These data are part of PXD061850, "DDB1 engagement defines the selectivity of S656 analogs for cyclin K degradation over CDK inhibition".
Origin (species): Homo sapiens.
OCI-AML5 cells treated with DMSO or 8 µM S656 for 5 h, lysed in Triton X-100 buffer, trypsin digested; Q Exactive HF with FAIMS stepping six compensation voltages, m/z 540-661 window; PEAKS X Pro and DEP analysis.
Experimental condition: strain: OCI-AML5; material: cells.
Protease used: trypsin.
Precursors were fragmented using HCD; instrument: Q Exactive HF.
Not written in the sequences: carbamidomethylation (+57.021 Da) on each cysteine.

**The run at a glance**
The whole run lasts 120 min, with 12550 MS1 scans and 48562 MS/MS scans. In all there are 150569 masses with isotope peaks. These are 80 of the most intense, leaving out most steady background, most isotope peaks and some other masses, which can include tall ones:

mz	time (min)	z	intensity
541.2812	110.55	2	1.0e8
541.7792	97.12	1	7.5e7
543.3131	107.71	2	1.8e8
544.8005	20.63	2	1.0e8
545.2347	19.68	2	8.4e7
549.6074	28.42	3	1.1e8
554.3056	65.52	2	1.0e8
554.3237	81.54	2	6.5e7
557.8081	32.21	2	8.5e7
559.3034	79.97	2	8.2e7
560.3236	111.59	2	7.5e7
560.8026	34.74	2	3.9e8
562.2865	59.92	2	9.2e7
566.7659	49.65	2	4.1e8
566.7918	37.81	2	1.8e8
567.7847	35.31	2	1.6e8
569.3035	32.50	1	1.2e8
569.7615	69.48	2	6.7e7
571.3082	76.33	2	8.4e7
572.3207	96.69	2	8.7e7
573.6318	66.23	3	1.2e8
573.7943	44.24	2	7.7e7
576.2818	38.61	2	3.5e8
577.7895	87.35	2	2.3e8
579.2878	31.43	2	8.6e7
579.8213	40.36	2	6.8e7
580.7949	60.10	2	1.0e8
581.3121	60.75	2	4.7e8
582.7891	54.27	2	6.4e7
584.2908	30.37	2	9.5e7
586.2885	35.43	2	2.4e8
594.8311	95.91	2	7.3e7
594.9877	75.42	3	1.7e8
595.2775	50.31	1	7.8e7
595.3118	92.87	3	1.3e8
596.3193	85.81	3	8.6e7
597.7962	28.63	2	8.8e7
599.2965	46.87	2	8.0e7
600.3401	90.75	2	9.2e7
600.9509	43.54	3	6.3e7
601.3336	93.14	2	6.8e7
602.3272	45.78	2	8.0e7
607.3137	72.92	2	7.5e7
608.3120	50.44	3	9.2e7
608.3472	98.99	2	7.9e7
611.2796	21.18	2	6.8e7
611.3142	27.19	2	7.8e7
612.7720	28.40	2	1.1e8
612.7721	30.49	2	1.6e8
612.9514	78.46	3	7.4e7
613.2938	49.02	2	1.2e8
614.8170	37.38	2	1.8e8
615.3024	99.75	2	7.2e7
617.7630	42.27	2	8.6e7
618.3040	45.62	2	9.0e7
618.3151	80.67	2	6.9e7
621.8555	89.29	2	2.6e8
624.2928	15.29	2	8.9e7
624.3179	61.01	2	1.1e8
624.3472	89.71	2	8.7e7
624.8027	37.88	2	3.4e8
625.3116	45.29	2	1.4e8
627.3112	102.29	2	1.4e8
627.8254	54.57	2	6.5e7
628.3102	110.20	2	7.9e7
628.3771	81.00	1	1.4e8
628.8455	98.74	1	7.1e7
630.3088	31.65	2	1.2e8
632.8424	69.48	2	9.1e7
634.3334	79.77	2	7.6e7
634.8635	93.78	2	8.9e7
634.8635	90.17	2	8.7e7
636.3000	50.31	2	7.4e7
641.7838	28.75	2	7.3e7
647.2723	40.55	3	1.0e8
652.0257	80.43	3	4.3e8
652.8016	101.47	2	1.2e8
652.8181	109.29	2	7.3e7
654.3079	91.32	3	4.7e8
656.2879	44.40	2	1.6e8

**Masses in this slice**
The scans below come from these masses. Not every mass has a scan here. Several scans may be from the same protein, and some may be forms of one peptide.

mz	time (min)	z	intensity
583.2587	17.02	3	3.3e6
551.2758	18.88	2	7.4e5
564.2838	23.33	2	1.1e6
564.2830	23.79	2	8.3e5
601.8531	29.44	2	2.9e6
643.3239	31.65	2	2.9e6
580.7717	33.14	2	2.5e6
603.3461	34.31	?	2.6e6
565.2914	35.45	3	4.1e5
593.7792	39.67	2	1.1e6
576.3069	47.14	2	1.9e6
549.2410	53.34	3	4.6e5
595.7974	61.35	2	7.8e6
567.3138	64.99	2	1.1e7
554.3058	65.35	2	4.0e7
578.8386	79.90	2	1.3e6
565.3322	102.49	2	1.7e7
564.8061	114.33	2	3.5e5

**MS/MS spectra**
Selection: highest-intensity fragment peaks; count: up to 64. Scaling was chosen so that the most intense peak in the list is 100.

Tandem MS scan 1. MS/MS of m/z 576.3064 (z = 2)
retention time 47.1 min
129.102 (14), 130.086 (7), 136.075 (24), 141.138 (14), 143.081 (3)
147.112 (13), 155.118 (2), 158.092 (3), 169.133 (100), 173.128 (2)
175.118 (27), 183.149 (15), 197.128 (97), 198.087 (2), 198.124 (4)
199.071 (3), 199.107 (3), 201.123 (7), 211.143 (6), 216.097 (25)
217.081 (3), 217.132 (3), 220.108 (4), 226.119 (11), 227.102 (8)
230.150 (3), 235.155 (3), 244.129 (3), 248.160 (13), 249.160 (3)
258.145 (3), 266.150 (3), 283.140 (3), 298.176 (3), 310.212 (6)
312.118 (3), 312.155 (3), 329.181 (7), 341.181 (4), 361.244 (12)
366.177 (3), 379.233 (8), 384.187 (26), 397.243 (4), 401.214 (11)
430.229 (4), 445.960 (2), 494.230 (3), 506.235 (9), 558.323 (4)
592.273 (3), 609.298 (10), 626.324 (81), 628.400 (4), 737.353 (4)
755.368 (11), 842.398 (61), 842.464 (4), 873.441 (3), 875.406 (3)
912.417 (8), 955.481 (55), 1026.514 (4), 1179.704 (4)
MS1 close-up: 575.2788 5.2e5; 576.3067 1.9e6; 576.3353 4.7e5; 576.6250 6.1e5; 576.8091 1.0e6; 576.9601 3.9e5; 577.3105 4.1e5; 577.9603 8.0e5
Sequence: [+26.0157]-VALSEPQPER
Confidence: 0.85
Protein: Serrate RNA effector molecule homolog (SRRT, Q9BXP5)
Ion assignments:
- y1-NH3, 158.092
- a2, 169.133
- int LS-CO, 173.128
- y1, 175.118
- b2, 197.128
- int PQ-CO, 198.124
- int SE-H2O, 199.071
- int EP-CO, 199.107
- int LS, 201.123
- int SE, 217.081
- int PQ, 226.119
- int EP, 227.102
- b3, 310.212
- b4-H2O, 379.233
- y3-NH3, 384.187
- b4, 397.243
- y3, 401.214
- y5-NH3, 609.298
- y5, 626.324
- y6-H2O, 737.353
- y6, 755.368
- y7, 842.398
- y8, 955.481
- y9, 1026.514

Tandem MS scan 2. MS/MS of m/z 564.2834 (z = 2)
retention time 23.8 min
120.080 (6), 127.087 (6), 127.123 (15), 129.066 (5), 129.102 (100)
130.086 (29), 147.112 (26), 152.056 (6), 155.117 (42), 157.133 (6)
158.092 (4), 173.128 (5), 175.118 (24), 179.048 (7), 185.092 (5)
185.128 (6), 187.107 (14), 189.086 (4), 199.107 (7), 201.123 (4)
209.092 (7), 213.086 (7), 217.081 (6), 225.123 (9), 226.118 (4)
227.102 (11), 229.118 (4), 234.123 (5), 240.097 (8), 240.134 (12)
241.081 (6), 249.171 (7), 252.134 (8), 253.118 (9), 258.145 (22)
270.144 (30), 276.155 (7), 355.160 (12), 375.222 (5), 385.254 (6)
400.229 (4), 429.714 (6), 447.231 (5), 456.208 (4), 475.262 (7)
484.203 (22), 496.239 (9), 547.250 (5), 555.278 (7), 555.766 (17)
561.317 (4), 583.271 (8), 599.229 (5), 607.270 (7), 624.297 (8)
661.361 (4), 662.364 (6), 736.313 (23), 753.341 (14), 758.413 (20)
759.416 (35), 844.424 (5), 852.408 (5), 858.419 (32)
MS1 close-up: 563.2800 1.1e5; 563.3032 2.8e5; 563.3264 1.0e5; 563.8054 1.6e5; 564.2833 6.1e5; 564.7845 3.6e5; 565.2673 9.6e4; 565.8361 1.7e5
Sequence: [+26.0157]-KDPEQEVEK
Confidence: 0.85
Protein: Serrate RNA effector molecule homolog (SRRT, Q9BXP5)
Ion assignments:
- a1, 127.123
- y1-H2O, 129.102
- y1-NH3, 130.086
- y1, 147.112
- b1, 155.117
- int DP-CO, 185.092
- int PE-CO, 199.107
- int EV-CO, 201.123
- int PE-H2O, 209.092
- int DP, 213.086
- int PE, 227.102
- int EV, 229.118
- b2-H2O, 252.134
- b2-NH3, 253.118
- y2-H2O, 258.145
- b2, 270.144
- y2, 276.155
- int PEQ, 355.160
- y3, 375.222
- y7^2, 429.714
- int PEQE, 484.203
- b4, 496.239
- parent-H2O^2, 555.278
- parent-NH3^2, 555.766
- int PEQEV, 583.271
- b5-NH3, 607.270
- b5, 624.297
- b6-NH3, 736.313
- b6, 753.341
- b7, 852.408
- y7, 858.419

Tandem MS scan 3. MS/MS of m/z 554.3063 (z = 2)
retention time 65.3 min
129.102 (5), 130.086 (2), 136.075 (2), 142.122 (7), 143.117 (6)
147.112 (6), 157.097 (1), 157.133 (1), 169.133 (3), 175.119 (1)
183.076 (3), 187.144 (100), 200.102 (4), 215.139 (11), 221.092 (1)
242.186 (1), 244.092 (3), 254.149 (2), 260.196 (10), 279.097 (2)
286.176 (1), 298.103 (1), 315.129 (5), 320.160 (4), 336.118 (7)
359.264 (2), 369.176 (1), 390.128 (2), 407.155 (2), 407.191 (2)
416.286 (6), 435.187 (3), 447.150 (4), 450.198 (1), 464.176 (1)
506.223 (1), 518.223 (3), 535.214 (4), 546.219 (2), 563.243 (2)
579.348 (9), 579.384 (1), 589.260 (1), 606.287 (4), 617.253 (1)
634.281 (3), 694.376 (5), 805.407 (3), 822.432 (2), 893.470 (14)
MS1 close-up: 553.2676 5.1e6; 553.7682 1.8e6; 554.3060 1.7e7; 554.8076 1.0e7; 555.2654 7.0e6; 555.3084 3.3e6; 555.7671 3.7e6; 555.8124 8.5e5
Sequence: TIAQDYGVLK
Confidence: 0.99
Protein: Peroxiredoxin-1 (PRDX1, Q06830)
Ion assignments:
- y1-H2O, 129.102
- y1-NH3, 130.086
- immonium Y, 136.075
- y1, 147.112
- int GV, 157.097
- a2, 187.144
- int AQ, 200.102
- b2, 215.139
- int YG, 221.092
- y2-H2O, 242.186
- int QD, 244.092
- y2, 260.196
- int DY, 279.097
- b3, 286.176
- int AQD, 315.129
- int YGV, 320.160
- int DYG, 336.118
- y3, 359.264
- int QDY, 407.155
- y4, 416.286
- int DYGV, 435.187
- int QDYG, 464.176
- y5, 579.348
- y6, 694.376
- y7-NH3, 805.407
- y7, 822.432
- y8, 893.470

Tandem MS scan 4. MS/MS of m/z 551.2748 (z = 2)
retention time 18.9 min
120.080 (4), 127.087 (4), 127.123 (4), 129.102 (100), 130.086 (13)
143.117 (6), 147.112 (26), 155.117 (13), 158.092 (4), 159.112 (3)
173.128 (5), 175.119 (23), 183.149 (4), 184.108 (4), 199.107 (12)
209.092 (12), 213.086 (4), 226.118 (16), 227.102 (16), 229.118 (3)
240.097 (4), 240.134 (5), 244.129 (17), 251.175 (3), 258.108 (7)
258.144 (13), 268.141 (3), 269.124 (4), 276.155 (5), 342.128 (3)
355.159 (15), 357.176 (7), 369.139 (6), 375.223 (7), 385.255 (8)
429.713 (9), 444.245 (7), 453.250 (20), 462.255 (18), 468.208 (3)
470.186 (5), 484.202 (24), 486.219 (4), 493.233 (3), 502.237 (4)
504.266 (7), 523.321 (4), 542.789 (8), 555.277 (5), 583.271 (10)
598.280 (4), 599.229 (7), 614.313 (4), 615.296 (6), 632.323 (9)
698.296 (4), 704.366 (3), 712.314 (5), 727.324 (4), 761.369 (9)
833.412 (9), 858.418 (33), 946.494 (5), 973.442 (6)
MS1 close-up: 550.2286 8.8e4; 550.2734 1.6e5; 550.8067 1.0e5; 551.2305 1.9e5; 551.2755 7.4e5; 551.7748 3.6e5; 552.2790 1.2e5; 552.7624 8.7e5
Compared with scan 2, the neutral mass is about 26.02 Da lighter. Recurring here: scan 2's y1, y2, y3, y7 and y7^2. Moved by the same mass: scan 2's b2 to 244.129, b5 to 598.280, b6 to 727.324.
Sequence: KDPEQEVEK
Confidence: 0.99
Protein: Serrate RNA effector molecule homolog (SRRT, Q9BXP5)
Ion assignments:
- y1-H2O, 129.102
- y1-NH3, 130.086
- y1, 147.112
- b2-H2O, 226.118
- b2-NH3, 227.102
- b2, 244.129
- y2-H2O, 258.144
- y2, 276.155
- int DPE, 342.128
- b6-H2O^2, 355.159
- int QEV, 357.176
- y3, 375.223
- y7^2, 429.713
- int DPEQ, 470.186
- int PEQE, 484.202
- int EQEV, 486.219
- y4, 504.266
- int PEQEV, 583.271
- b5, 598.280
- y5-H2O, 614.313
- y5-NH3, 615.296
- y5, 632.323
- int PEQEVE, 712.314
- b6, 727.324
- y6, 761.369
- y7, 858.418
- y8, 973.442

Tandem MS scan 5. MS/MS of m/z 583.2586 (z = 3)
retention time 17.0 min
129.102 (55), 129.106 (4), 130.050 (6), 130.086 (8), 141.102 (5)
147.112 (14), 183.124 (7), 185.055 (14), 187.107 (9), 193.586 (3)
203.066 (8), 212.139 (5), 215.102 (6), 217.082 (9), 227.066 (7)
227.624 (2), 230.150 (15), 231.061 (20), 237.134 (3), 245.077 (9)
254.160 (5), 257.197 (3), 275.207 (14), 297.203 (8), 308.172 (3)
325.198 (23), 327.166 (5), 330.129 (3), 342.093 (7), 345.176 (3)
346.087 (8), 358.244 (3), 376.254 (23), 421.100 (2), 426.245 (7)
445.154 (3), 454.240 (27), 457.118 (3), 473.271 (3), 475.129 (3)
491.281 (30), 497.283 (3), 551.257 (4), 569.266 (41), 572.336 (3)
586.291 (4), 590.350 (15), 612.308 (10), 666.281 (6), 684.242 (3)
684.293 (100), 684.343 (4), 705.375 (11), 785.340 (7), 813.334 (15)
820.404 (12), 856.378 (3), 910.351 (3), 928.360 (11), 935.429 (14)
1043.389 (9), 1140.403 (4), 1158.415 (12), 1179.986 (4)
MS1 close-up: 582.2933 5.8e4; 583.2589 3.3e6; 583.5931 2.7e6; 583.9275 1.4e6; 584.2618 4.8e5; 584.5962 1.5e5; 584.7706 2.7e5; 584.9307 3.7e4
Sequence: [+26.0157]-RAAEDDEDDDVDTKK
Confidence: 0.90
Protein: Prothymosin alpha (PTMA, P06454)
Ion assignments:
- y1-H2O, 129.102
- y1-NH3, 130.086
- y1, 147.112
- b1, 183.124
- int DV-CO, 187.107
- int DD-CO, 203.066
- int TK-H2O, 212.139
- int DV, 215.102
- int DT, 217.082
- int ED-H2O, 227.066
- b4^2, 227.624
- int TK, 230.150
- int DD, 231.061
- b2-NH3, 237.134
- int ED, 245.077
- b2, 254.160
- y2-H2O, 257.197
- y2, 275.207
- a3, 297.203
- b3-NH3, 308.172
- b3, 325.198
- int DTK-H2O, 327.166
- int DDV, 330.129
- int DTK, 345.176
- int DDD, 346.087
- y3-H2O, 358.244
- y3, 376.254
- a4, 426.245
- int DDDV, 445.154
- b4, 454.240
- y4-H2O, 473.271
- int DDED, 475.129
- y4, 491.281
- b5-H2O, 551.257
- b5, 569.266
- y5-H2O, 572.336
- y5, 590.350
- b6-H2O, 666.281
- b6, 684.293
- y6, 705.375
- a7, 785.340
- b7, 813.334
- y7, 820.404
- b8-H2O, 910.351
- b8, 928.360
- y8, 935.429
- b9, 1043.389
- b10-H2O, 1140.403
- b10, 1158.415

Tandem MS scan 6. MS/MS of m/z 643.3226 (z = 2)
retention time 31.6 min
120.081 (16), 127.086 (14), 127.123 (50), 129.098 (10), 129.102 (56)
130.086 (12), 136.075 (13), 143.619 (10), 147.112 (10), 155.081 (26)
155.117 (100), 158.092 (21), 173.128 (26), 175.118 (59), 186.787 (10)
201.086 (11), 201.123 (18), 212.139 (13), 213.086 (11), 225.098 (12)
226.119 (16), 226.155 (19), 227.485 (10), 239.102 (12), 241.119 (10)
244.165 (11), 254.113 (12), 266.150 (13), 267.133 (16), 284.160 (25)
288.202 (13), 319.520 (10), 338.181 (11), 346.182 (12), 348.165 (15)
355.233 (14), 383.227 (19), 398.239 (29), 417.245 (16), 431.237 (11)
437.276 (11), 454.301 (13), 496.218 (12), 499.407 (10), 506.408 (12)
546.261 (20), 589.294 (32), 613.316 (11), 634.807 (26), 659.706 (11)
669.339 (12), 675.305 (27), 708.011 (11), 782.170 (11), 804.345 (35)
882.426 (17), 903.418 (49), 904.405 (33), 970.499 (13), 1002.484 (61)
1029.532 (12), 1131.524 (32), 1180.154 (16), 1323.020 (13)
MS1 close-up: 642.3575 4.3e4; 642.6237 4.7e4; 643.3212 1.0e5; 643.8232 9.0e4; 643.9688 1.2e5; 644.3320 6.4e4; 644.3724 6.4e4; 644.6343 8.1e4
Sequence: [+26.0157]-KEVVEEAENGR
Confidence: 0.90
Protein: Prothymosin alpha (PTMA, P06454)
Ion assignments:
- a1, 127.123
- b1, 155.117
- y1-NH3, 158.092
- y1, 175.118
- int EA, 201.086
- b2-H2O, 266.150
- b2-NH3, 267.133
- b2, 284.160
- y3, 346.182
- a3, 355.233
- b3, 383.227
- y5, 546.261
- parent-NH3^2, 634.807
- y6, 675.305
- y7, 804.345
- y8, 903.418
- y9, 1002.484
- y10, 1131.524

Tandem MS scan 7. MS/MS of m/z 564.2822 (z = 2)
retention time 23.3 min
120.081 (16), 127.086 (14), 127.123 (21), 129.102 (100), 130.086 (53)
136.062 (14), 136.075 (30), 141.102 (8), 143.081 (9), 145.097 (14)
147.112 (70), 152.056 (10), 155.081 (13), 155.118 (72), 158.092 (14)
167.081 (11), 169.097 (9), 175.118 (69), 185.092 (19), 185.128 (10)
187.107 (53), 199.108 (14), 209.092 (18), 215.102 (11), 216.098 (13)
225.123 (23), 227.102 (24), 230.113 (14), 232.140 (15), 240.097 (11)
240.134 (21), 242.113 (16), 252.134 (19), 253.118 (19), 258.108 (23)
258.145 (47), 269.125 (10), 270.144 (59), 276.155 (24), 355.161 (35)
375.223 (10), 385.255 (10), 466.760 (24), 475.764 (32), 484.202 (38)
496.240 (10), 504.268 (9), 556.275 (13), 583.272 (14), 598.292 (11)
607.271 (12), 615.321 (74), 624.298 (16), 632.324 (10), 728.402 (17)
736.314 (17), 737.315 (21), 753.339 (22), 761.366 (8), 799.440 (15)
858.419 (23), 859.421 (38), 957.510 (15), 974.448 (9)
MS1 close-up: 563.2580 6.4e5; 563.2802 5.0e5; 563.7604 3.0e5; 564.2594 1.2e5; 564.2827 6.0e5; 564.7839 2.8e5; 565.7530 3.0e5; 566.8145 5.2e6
The same precursor as scan 2 and at about the same time. Recurring here: that scan's b2, b4, b5, b6, y1, y2, y3 and y7.
Sequence: [+26.0157]-KDPEQEVEK
Confidence: 0.90
Protein: Serrate RNA effector molecule homolog (SRRT, Q9BXP5)
Ion assignments:
- a1, 127.123
- y1-H2O, 129.102
- y1-NH3, 130.086
- y1, 147.112
- b1, 155.118
- b2-H2O, 252.134
- b2-NH3, 253.118
- y2-H2O, 258.145
- b2, 270.144
- y2, 276.155
- int PEQ, 355.161
- y3, 375.223
- int PEQE, 484.202
- b4, 496.240
- y4, 504.268
- int PEQEV, 583.272
- b5-NH3, 607.271
- b5, 624.298
- y5, 632.324
- b6-NH3, 736.314
- b6, 753.339
- y6, 761.366
- y7, 858.419

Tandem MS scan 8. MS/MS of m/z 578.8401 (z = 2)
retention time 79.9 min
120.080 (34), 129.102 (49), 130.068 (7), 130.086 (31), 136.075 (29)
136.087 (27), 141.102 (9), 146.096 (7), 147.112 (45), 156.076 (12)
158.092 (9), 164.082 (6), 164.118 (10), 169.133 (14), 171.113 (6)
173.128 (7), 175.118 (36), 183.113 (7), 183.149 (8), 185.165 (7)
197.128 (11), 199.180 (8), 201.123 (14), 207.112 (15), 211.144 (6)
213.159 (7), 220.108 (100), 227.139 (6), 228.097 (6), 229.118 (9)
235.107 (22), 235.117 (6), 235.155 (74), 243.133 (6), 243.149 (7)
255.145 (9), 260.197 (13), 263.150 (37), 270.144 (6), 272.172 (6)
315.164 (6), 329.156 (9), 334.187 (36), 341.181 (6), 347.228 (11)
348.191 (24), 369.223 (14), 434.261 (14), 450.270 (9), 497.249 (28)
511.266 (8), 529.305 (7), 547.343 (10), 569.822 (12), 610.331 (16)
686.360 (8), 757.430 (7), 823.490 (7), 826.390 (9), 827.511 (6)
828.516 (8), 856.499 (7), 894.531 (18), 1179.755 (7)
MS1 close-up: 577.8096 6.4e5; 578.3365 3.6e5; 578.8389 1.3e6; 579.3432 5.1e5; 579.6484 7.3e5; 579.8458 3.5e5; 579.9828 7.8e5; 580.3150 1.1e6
Sequence: [+26.0157]-VHAYIISSLK
Confidence: 0.85
Protein: EH domain-containing protein 1 (EHD1, Q9H4M9) (or a close relative)
Ion assignments:
- y1-H2O, 129.102
- y1-NH3, 130.086
- immonium Y, 136.075
- y1, 147.112
- a2, 235.155
- y2, 260.197
- b2, 263.150
- b3, 334.187
- y3, 347.228
- int AYI, 348.191
- y4, 434.261
- b4, 497.249
- y5, 547.343
- b5, 610.331
- y7, 823.490
- y8, 894.531

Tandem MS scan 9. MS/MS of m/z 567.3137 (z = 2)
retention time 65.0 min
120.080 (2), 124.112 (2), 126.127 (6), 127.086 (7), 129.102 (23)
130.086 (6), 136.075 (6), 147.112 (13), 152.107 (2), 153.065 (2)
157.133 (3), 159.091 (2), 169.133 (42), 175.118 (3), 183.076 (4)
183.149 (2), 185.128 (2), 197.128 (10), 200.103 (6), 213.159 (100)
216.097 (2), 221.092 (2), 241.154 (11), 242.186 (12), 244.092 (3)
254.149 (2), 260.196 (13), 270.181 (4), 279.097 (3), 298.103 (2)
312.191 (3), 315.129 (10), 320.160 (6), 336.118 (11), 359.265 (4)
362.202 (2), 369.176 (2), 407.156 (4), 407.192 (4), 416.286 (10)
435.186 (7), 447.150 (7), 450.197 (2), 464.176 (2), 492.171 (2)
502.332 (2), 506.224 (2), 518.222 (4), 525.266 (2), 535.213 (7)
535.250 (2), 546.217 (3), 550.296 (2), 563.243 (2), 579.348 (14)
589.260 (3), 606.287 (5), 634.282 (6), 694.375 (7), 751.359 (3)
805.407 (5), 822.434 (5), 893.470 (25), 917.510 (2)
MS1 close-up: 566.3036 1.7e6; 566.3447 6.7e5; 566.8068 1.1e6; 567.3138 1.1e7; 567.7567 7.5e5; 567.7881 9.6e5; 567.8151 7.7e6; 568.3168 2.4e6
Against scan 3, the neutral mass is about 26.01 Da heavier. The peaks in common include scan 3's y1, y2, y3, y4, y5, y6, y7 and y8. Moved by the same mass: scan 3's b2 to 241.154, b3 to 312.191.
Sequence: [+26.0157]-TIAQDYGVLK
Confidence: 0.90
Protein: Peroxiredoxin-1 (PRDX1, Q06830)
Ion assignments:
- y1-H2O, 129.102
- y1-NH3, 130.086
- immonium Y, 136.075
- y1, 147.112
- int IA-CO, 157.133
- int IA, 185.128
- int AQ, 200.103
- a2, 213.159
- int QD-CO, 216.097
- int YG, 221.092
- b2, 241.154
- y2-H2O, 242.186
- int QD, 244.092
- y2, 260.196
- int GVL, 270.181
- int DY, 279.097
- b3, 312.191
- int AQD, 315.129
- int YGV, 320.160
- int DYG, 336.118
- y3, 359.265
- int QDY, 407.156
- y4, 416.286
- int DYGV, 435.186
- int QDYG, 464.176
- y5, 579.348
- y6, 694.375
- y7-NH3, 805.407
- y7, 822.434
- y8, 893.470

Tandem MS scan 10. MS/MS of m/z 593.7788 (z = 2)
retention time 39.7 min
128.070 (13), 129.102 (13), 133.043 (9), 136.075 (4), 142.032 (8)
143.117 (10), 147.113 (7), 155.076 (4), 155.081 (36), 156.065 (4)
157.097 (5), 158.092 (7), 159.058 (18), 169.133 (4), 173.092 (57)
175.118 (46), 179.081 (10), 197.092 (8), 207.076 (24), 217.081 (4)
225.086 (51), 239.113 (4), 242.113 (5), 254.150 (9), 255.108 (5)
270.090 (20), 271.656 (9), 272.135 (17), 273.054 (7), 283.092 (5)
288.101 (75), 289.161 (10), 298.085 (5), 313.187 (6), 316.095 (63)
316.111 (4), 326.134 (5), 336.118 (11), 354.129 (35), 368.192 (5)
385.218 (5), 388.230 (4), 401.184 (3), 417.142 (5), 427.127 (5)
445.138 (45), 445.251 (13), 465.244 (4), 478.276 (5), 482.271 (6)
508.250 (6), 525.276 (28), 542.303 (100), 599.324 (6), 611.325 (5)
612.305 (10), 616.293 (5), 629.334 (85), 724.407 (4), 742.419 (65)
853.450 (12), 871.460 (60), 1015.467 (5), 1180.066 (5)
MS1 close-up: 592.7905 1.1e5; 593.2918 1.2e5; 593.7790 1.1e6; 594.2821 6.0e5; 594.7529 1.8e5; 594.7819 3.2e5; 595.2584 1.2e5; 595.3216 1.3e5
Sequence: [+26.0157]-ECELSPGVNR
Confidence: 0.90
Protein: Serrate RNA effector molecule homolog (SRRT, Q9BXP5)
Ion assignments:
- a1, 128.070
- int GV-CO, 129.102
- immonium C(cam), 133.043
- int PG, 155.081
- b1, 156.065
- int GV, 157.097
- y1-NH3, 158.092
- y1, 175.118
- int SPG, 242.113
- int PGV, 254.150
- y5^2, 271.656
- y2-NH3, 272.135
- a2, 288.101
- y2, 289.161
- b2-H2O, 298.085
- b2, 316.095
- int PGVN, 368.192
- y3, 388.230
- a3, 417.142
- b3-H2O, 427.127
- b3, 445.138
- y4, 445.251
- y5-NH3, 525.276
- y5, 542.303
- y6-H2O, 611.325
- y6-NH3, 612.305
- y6, 629.334
- y7-H2O, 724.407
- y7, 742.419
- y8-H2O, 853.450
- y8, 871.460

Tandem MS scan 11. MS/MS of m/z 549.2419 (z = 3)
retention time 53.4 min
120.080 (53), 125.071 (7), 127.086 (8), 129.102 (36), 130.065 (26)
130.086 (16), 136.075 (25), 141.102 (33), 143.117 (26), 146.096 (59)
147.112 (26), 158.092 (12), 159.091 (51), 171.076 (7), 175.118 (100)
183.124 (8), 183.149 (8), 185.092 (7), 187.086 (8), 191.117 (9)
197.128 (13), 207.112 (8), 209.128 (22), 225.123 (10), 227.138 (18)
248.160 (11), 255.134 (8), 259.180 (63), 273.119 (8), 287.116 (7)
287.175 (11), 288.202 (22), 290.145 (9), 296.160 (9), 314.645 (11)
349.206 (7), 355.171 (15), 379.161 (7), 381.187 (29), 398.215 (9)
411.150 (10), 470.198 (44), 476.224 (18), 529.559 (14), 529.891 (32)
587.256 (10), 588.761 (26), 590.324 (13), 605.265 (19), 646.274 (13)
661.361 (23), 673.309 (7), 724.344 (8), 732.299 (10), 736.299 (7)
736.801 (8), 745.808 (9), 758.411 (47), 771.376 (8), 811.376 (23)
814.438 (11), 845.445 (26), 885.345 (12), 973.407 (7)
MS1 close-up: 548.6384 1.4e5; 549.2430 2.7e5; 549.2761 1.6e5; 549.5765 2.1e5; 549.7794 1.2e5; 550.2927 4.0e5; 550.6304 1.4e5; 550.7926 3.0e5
Sequence: [+26.0157]-RGDDWNDREWDR
Confidence: 0.90
Protein: Serrate RNA effector molecule homolog (SRRT, Q9BXP5)
Ion assignments:
- y1-NH3, 158.092
- immonium W, 159.091
- y1, 175.118
- b1, 183.124
- y2-NH3, 273.119
- y2, 290.145
- b3, 355.171
- y5^2, 381.187
- b4, 470.198
- y3, 476.224
- y4-H2O, 587.256
- y8^2, 588.761
- y4, 605.265
- y9^2, 646.274
- y11^2, 732.299
- b11^2, 736.299
- b11^2 13C, 736.801
- b7, 885.345
- y7-NH3, 973.407

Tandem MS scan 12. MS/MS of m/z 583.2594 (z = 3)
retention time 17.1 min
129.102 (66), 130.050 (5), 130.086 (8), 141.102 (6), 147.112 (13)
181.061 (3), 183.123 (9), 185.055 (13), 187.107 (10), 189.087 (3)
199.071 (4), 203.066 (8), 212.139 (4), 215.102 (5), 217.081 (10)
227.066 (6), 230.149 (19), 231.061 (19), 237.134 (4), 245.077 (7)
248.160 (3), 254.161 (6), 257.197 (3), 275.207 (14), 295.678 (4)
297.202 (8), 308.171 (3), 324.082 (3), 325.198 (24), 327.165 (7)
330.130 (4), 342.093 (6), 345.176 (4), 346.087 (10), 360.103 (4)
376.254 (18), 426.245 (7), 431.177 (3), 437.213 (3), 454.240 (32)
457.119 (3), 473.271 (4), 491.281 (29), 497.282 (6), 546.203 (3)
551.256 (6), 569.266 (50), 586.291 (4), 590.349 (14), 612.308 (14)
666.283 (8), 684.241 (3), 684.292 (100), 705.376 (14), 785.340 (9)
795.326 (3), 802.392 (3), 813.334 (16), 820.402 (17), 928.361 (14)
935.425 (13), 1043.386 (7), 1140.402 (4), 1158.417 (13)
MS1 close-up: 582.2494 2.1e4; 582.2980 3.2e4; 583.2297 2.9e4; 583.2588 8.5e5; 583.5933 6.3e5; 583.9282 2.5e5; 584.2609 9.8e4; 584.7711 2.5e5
Same precursor as scan 5 and at about the same time. Recurring here: scan 5's y1, y2, y3, y4, y5, y6, y7 and y8.
Sequence: [+26.0157]-RAAEDDEDDDVDTKK
Confidence: 0.90
Protein: Prothymosin alpha (PTMA, P06454)
Ion assignments:
- y1-H2O, 129.102
- y1-NH3, 130.086
- y1, 147.112
- b1, 183.123
- int DV-CO, 187.107
- int DT-CO, 189.087
- int DT-H2O, 199.071
- int DD-CO, 203.066
- int TK-H2O, 212.139
- int DV, 215.102
- int DT, 217.081
- int ED-H2O, 227.066
- int TK, 230.149
- int DD, 231.061
- b2-NH3, 237.134
- int ED, 245.077
- b2, 254.161
- y2-H2O, 257.197
- y2, 275.207
- y5^2, 295.678
- a3, 297.202
- b3-NH3, 308.171
- b3, 325.198
- int DTK-H2O, 327.165
- int DDV, 330.130
- int EDD-H2O, 342.093
- int DTK, 345.176
- int DDD, 346.087
- int EDD, 360.103
- y3, 376.254
- a4, 426.245
- int DVDT, 431.177
- b4-NH3, 437.213
- b4, 454.240
- y4-H2O, 473.271
- y4, 491.281
- b5-H2O, 551.256
- b5, 569.266
- y5, 590.349
- b6-H2O, 666.283
- b6, 684.292
- y6, 705.376
- a7, 785.340
- b7-H2O, 795.326
- y7-H2O, 802.392
- b7, 813.334
- y7, 820.402
- b8, 928.361
- y8, 935.425
- b9, 1043.386
- b10-H2O, 1140.402
- b10, 1158.417

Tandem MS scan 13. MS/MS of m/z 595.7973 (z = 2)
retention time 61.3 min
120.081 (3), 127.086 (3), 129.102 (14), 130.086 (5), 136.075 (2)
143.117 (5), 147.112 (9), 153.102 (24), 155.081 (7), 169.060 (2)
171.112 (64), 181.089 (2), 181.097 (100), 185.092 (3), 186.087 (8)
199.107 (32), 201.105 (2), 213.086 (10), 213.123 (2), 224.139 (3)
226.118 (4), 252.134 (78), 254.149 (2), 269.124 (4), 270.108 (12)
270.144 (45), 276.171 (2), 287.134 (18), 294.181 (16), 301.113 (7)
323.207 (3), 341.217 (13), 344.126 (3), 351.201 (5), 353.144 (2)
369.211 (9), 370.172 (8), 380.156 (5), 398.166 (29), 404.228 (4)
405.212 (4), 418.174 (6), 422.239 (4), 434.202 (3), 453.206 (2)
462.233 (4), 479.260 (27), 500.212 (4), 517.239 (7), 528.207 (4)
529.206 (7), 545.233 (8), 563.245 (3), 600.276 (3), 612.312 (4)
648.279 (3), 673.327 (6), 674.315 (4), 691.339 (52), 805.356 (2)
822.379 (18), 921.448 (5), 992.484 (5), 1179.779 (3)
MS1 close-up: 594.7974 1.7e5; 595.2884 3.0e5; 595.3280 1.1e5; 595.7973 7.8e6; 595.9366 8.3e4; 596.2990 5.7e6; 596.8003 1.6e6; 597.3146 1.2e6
Sequence: [+26.0157]-ATAVMPDGQFK
Confidence: 0.90
Protein: Peroxiredoxin-1 (PRDX1, Q06830)
Ion assignments:
- immonium F, 120.081
- y1-H2O, 129.102
- y1-NH3, 130.086
- y1, 147.112
- a2, 171.112
- b2-H2O, 181.097
- int PD-CO, 185.092
- int GQ, 186.087
- b2, 199.107
- int PD, 213.086
- b3-H2O, 252.134
- int PDG, 270.108
- b3, 270.144
- y2-H2O, 276.171
- y2, 294.181
- int DGQ, 301.113
- a4, 341.217
- int MPD, 344.126
- b4-H2O, 351.201
- b4, 369.211
- int PDGQ, 398.166
- y3-H2O, 404.228
- y3-NH3, 405.212
- y3, 422.239
- y4-NH3, 462.233
- y4, 479.260
- int PDGQF, 545.233
- y6-H2O, 673.327
- y6-NH3, 674.315
- y6, 691.339
- y7-NH3, 805.356
- y7, 822.379
- y8, 921.448
- y9, 992.484

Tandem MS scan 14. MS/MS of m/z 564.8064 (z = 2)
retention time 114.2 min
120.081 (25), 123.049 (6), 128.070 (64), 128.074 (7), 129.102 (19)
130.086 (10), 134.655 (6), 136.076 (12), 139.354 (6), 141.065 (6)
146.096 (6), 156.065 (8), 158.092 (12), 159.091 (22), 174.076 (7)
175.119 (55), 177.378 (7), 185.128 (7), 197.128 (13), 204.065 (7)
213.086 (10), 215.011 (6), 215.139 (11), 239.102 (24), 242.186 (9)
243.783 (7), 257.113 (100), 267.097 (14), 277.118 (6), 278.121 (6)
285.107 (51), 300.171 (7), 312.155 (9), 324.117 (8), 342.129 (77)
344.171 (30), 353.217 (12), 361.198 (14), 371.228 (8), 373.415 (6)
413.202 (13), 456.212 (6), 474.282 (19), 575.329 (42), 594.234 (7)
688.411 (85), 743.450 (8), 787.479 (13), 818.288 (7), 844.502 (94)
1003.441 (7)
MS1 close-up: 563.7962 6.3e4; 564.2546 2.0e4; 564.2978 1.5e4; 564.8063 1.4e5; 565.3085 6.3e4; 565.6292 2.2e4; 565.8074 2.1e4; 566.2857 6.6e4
Sequence: [+26.0157]-EEGVLTLWR
Confidence: 0.90
Protein: Mitochondrial 2-oxoglutarate/malate carrier protein (SLC25A11, Q02978)
Ion assignments:
- a1, 128.070
- b1, 156.065
- y1-NH3, 158.092
- immonium W, 159.091
- y1, 175.119
- int LT-H2O, 197.128
- int LT, 215.139
- a2, 257.113
- b2-H2O, 267.097
- b2, 285.107
- int LW, 300.171
- b3-H2O, 324.117
- b3, 342.129
- y2-NH3, 344.171
- y2, 361.198
- int GVLT, 371.228
- y3, 474.282
- y4, 575.329
- y5, 688.411
- y6, 787.479
- y7, 844.502

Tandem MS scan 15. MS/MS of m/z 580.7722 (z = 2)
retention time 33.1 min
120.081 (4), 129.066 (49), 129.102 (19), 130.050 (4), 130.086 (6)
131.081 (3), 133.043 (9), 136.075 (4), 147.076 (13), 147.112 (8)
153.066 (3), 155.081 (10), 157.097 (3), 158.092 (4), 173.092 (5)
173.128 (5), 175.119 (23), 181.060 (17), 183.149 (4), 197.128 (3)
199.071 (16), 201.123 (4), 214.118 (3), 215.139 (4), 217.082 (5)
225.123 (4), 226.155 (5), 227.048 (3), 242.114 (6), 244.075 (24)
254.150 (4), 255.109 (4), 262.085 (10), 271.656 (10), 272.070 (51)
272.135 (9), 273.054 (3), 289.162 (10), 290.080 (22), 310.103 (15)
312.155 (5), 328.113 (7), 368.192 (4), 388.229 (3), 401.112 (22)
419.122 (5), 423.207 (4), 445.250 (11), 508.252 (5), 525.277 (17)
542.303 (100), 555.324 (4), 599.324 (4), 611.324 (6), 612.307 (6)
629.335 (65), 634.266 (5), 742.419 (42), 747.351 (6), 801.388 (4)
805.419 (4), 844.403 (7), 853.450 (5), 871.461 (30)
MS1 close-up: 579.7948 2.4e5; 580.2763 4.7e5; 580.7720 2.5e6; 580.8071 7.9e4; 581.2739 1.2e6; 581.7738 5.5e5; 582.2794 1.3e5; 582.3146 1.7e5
Compared with scan 10, the neutral mass is about 26.01 Da lighter. Recurring here: scan 10's y2, y3, y4, y5, y5^2, y6, y7 and y8. Moved by the same mass: that scan's b2 to 290.080, b3 to 419.122.
Sequence: ECELSPGVNR
Confidence: 0.99
Protein: Serrate RNA effector molecule homolog (SRRT, Q9BXP5)
Ion assignments:
- int GV-CO, 129.102
- immonium C(cam), 133.043
- int PG, 155.081
- int GV, 157.097
- y1-NH3, 158.092
- int LS-CO, 173.128
- y1, 175.119
- int LS, 201.123
- int VN, 214.118
- int SPG, 242.114
- int PGV, 254.150
- a2, 262.085
- y5^2, 271.656
- b2-H2O, 272.070
- y2-NH3, 272.135
- y2, 289.162
- b2, 290.080
- int PGVN, 368.192
- y3, 388.229
- b3-H2O, 401.112
- b3, 419.122
- y4, 445.250
- y5-NH3, 525.277
- y5, 542.303
- y6-H2O, 611.324
- y6-NH3, 612.307
- y6, 629.335
- y7, 742.419
- y8-H2O, 853.450
- y8, 871.461

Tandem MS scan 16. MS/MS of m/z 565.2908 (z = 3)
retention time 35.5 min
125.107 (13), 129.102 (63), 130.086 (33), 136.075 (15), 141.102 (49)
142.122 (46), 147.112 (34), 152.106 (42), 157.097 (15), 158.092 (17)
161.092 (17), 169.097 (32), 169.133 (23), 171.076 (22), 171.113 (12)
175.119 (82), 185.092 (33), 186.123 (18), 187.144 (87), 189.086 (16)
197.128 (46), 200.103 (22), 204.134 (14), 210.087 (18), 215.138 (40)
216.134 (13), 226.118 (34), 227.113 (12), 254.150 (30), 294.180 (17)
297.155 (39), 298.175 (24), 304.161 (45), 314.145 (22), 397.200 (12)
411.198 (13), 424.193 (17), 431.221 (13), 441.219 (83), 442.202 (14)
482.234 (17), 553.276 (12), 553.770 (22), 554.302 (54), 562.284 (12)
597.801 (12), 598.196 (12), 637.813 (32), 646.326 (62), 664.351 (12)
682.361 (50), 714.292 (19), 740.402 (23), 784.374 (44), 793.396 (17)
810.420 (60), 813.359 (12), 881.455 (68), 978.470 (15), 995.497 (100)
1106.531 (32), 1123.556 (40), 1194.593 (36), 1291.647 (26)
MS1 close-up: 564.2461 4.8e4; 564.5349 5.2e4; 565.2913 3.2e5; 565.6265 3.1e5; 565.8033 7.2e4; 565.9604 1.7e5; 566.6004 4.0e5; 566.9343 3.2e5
Sequence: LTTSPAQNAQQLHER
Confidence: 0.99
Protein: Engulfment and cell motility protein 1 (ELMO1, Q92556)
Ion assignments:
- int PA-CO, 141.102
- int SP-CO, 157.097
- y1-NH3, 158.092
- int TS-CO, 161.092
- int PA, 169.097
- int TS-H2O, 171.076
- y1, 175.119
- int SP, 185.092
- a2, 187.144
- int TS, 189.086
- b2-H2O, 197.128
- int AQ, 200.103
- b2, 215.138
- int PAQ, 297.155
- b3-H2O, 298.175
- y2, 304.161
- int AQN, 314.145
- y6-NH3^2, 397.200
- int PAQN, 411.198
- y3-NH3, 424.193
- y3, 441.219
- int QNAQ, 442.202
- int PAQNA, 482.234
- y9-H2O^2, 553.276
- y9-NH3^2, 553.770
- y4, 554.302
- y9^2, 562.284
- y10^2, 597.801
- y11-NH3^2, 637.813
- y11^2, 646.326
- y5-H2O, 664.351
- y5, 682.361
- y6-NH3, 793.396
- y6, 810.420
- y7, 881.455
- y8-NH3, 978.470
- y8, 995.497
- y9-NH3, 1106.531
- y9, 1123.556
- y10, 1194.593
- y11, 1291.647

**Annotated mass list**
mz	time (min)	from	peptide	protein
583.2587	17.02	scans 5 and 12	[+26.0157]-RAAEDDEDDDVDTKK	PTMA
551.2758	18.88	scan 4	KDPEQEVEK	SRRT
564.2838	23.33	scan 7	[+26.0157]-KDPEQEVEK	SRRT
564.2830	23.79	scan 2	[+26.0157]-KDPEQEVEK	SRRT
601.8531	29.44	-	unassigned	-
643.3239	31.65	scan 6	[+26.0157]-KEVVEEAENGR	PTMA
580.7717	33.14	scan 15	ECELSPGVNR	SRRT
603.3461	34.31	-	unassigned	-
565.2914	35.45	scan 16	LTTSPAQNAQQLHER	ELMO1
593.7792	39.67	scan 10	[+26.0157]-ECELSPGVNR	SRRT
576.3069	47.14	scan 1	[+26.0157]-VALSEPQPER	SRRT
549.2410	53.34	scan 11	[+26.0157]-RGDDWNDREWDR	SRRT
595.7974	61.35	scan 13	[+26.0157]-ATAVMPDGQFK	PRDX1
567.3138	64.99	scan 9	[+26.0157]-TIAQDYGVLK	PRDX1
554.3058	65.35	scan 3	TIAQDYGVLK	PRDX1
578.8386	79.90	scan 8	[+26.0157]-VHAYIISSLK	EHD1 (or a close relative)
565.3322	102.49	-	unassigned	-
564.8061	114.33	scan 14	[+26.0157]-EEGVLTLWR	SLC25A11

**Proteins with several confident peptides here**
- Scans 1, 2, 4, 7, 10, 11 and 15: 4 peptides of Serrate RNA effector molecule homolog (SRRT, Q9BXP5). These scans cover residues 34-45, 450-459, 489-498 and 691-699 of its 876 residues.
- Scans 3, 9 and 13: 2 peptides of Peroxiredoxin-1 (PRDX1, Q06830). These scans cover residues 17-27 and 111-120 of its 199 residues.
- Scans 5, 6 and 12: 2 peptides of Prothymosin alpha (PTMA, P06454). These scans cover residues 21-31 and 90-104 of its 111 residues.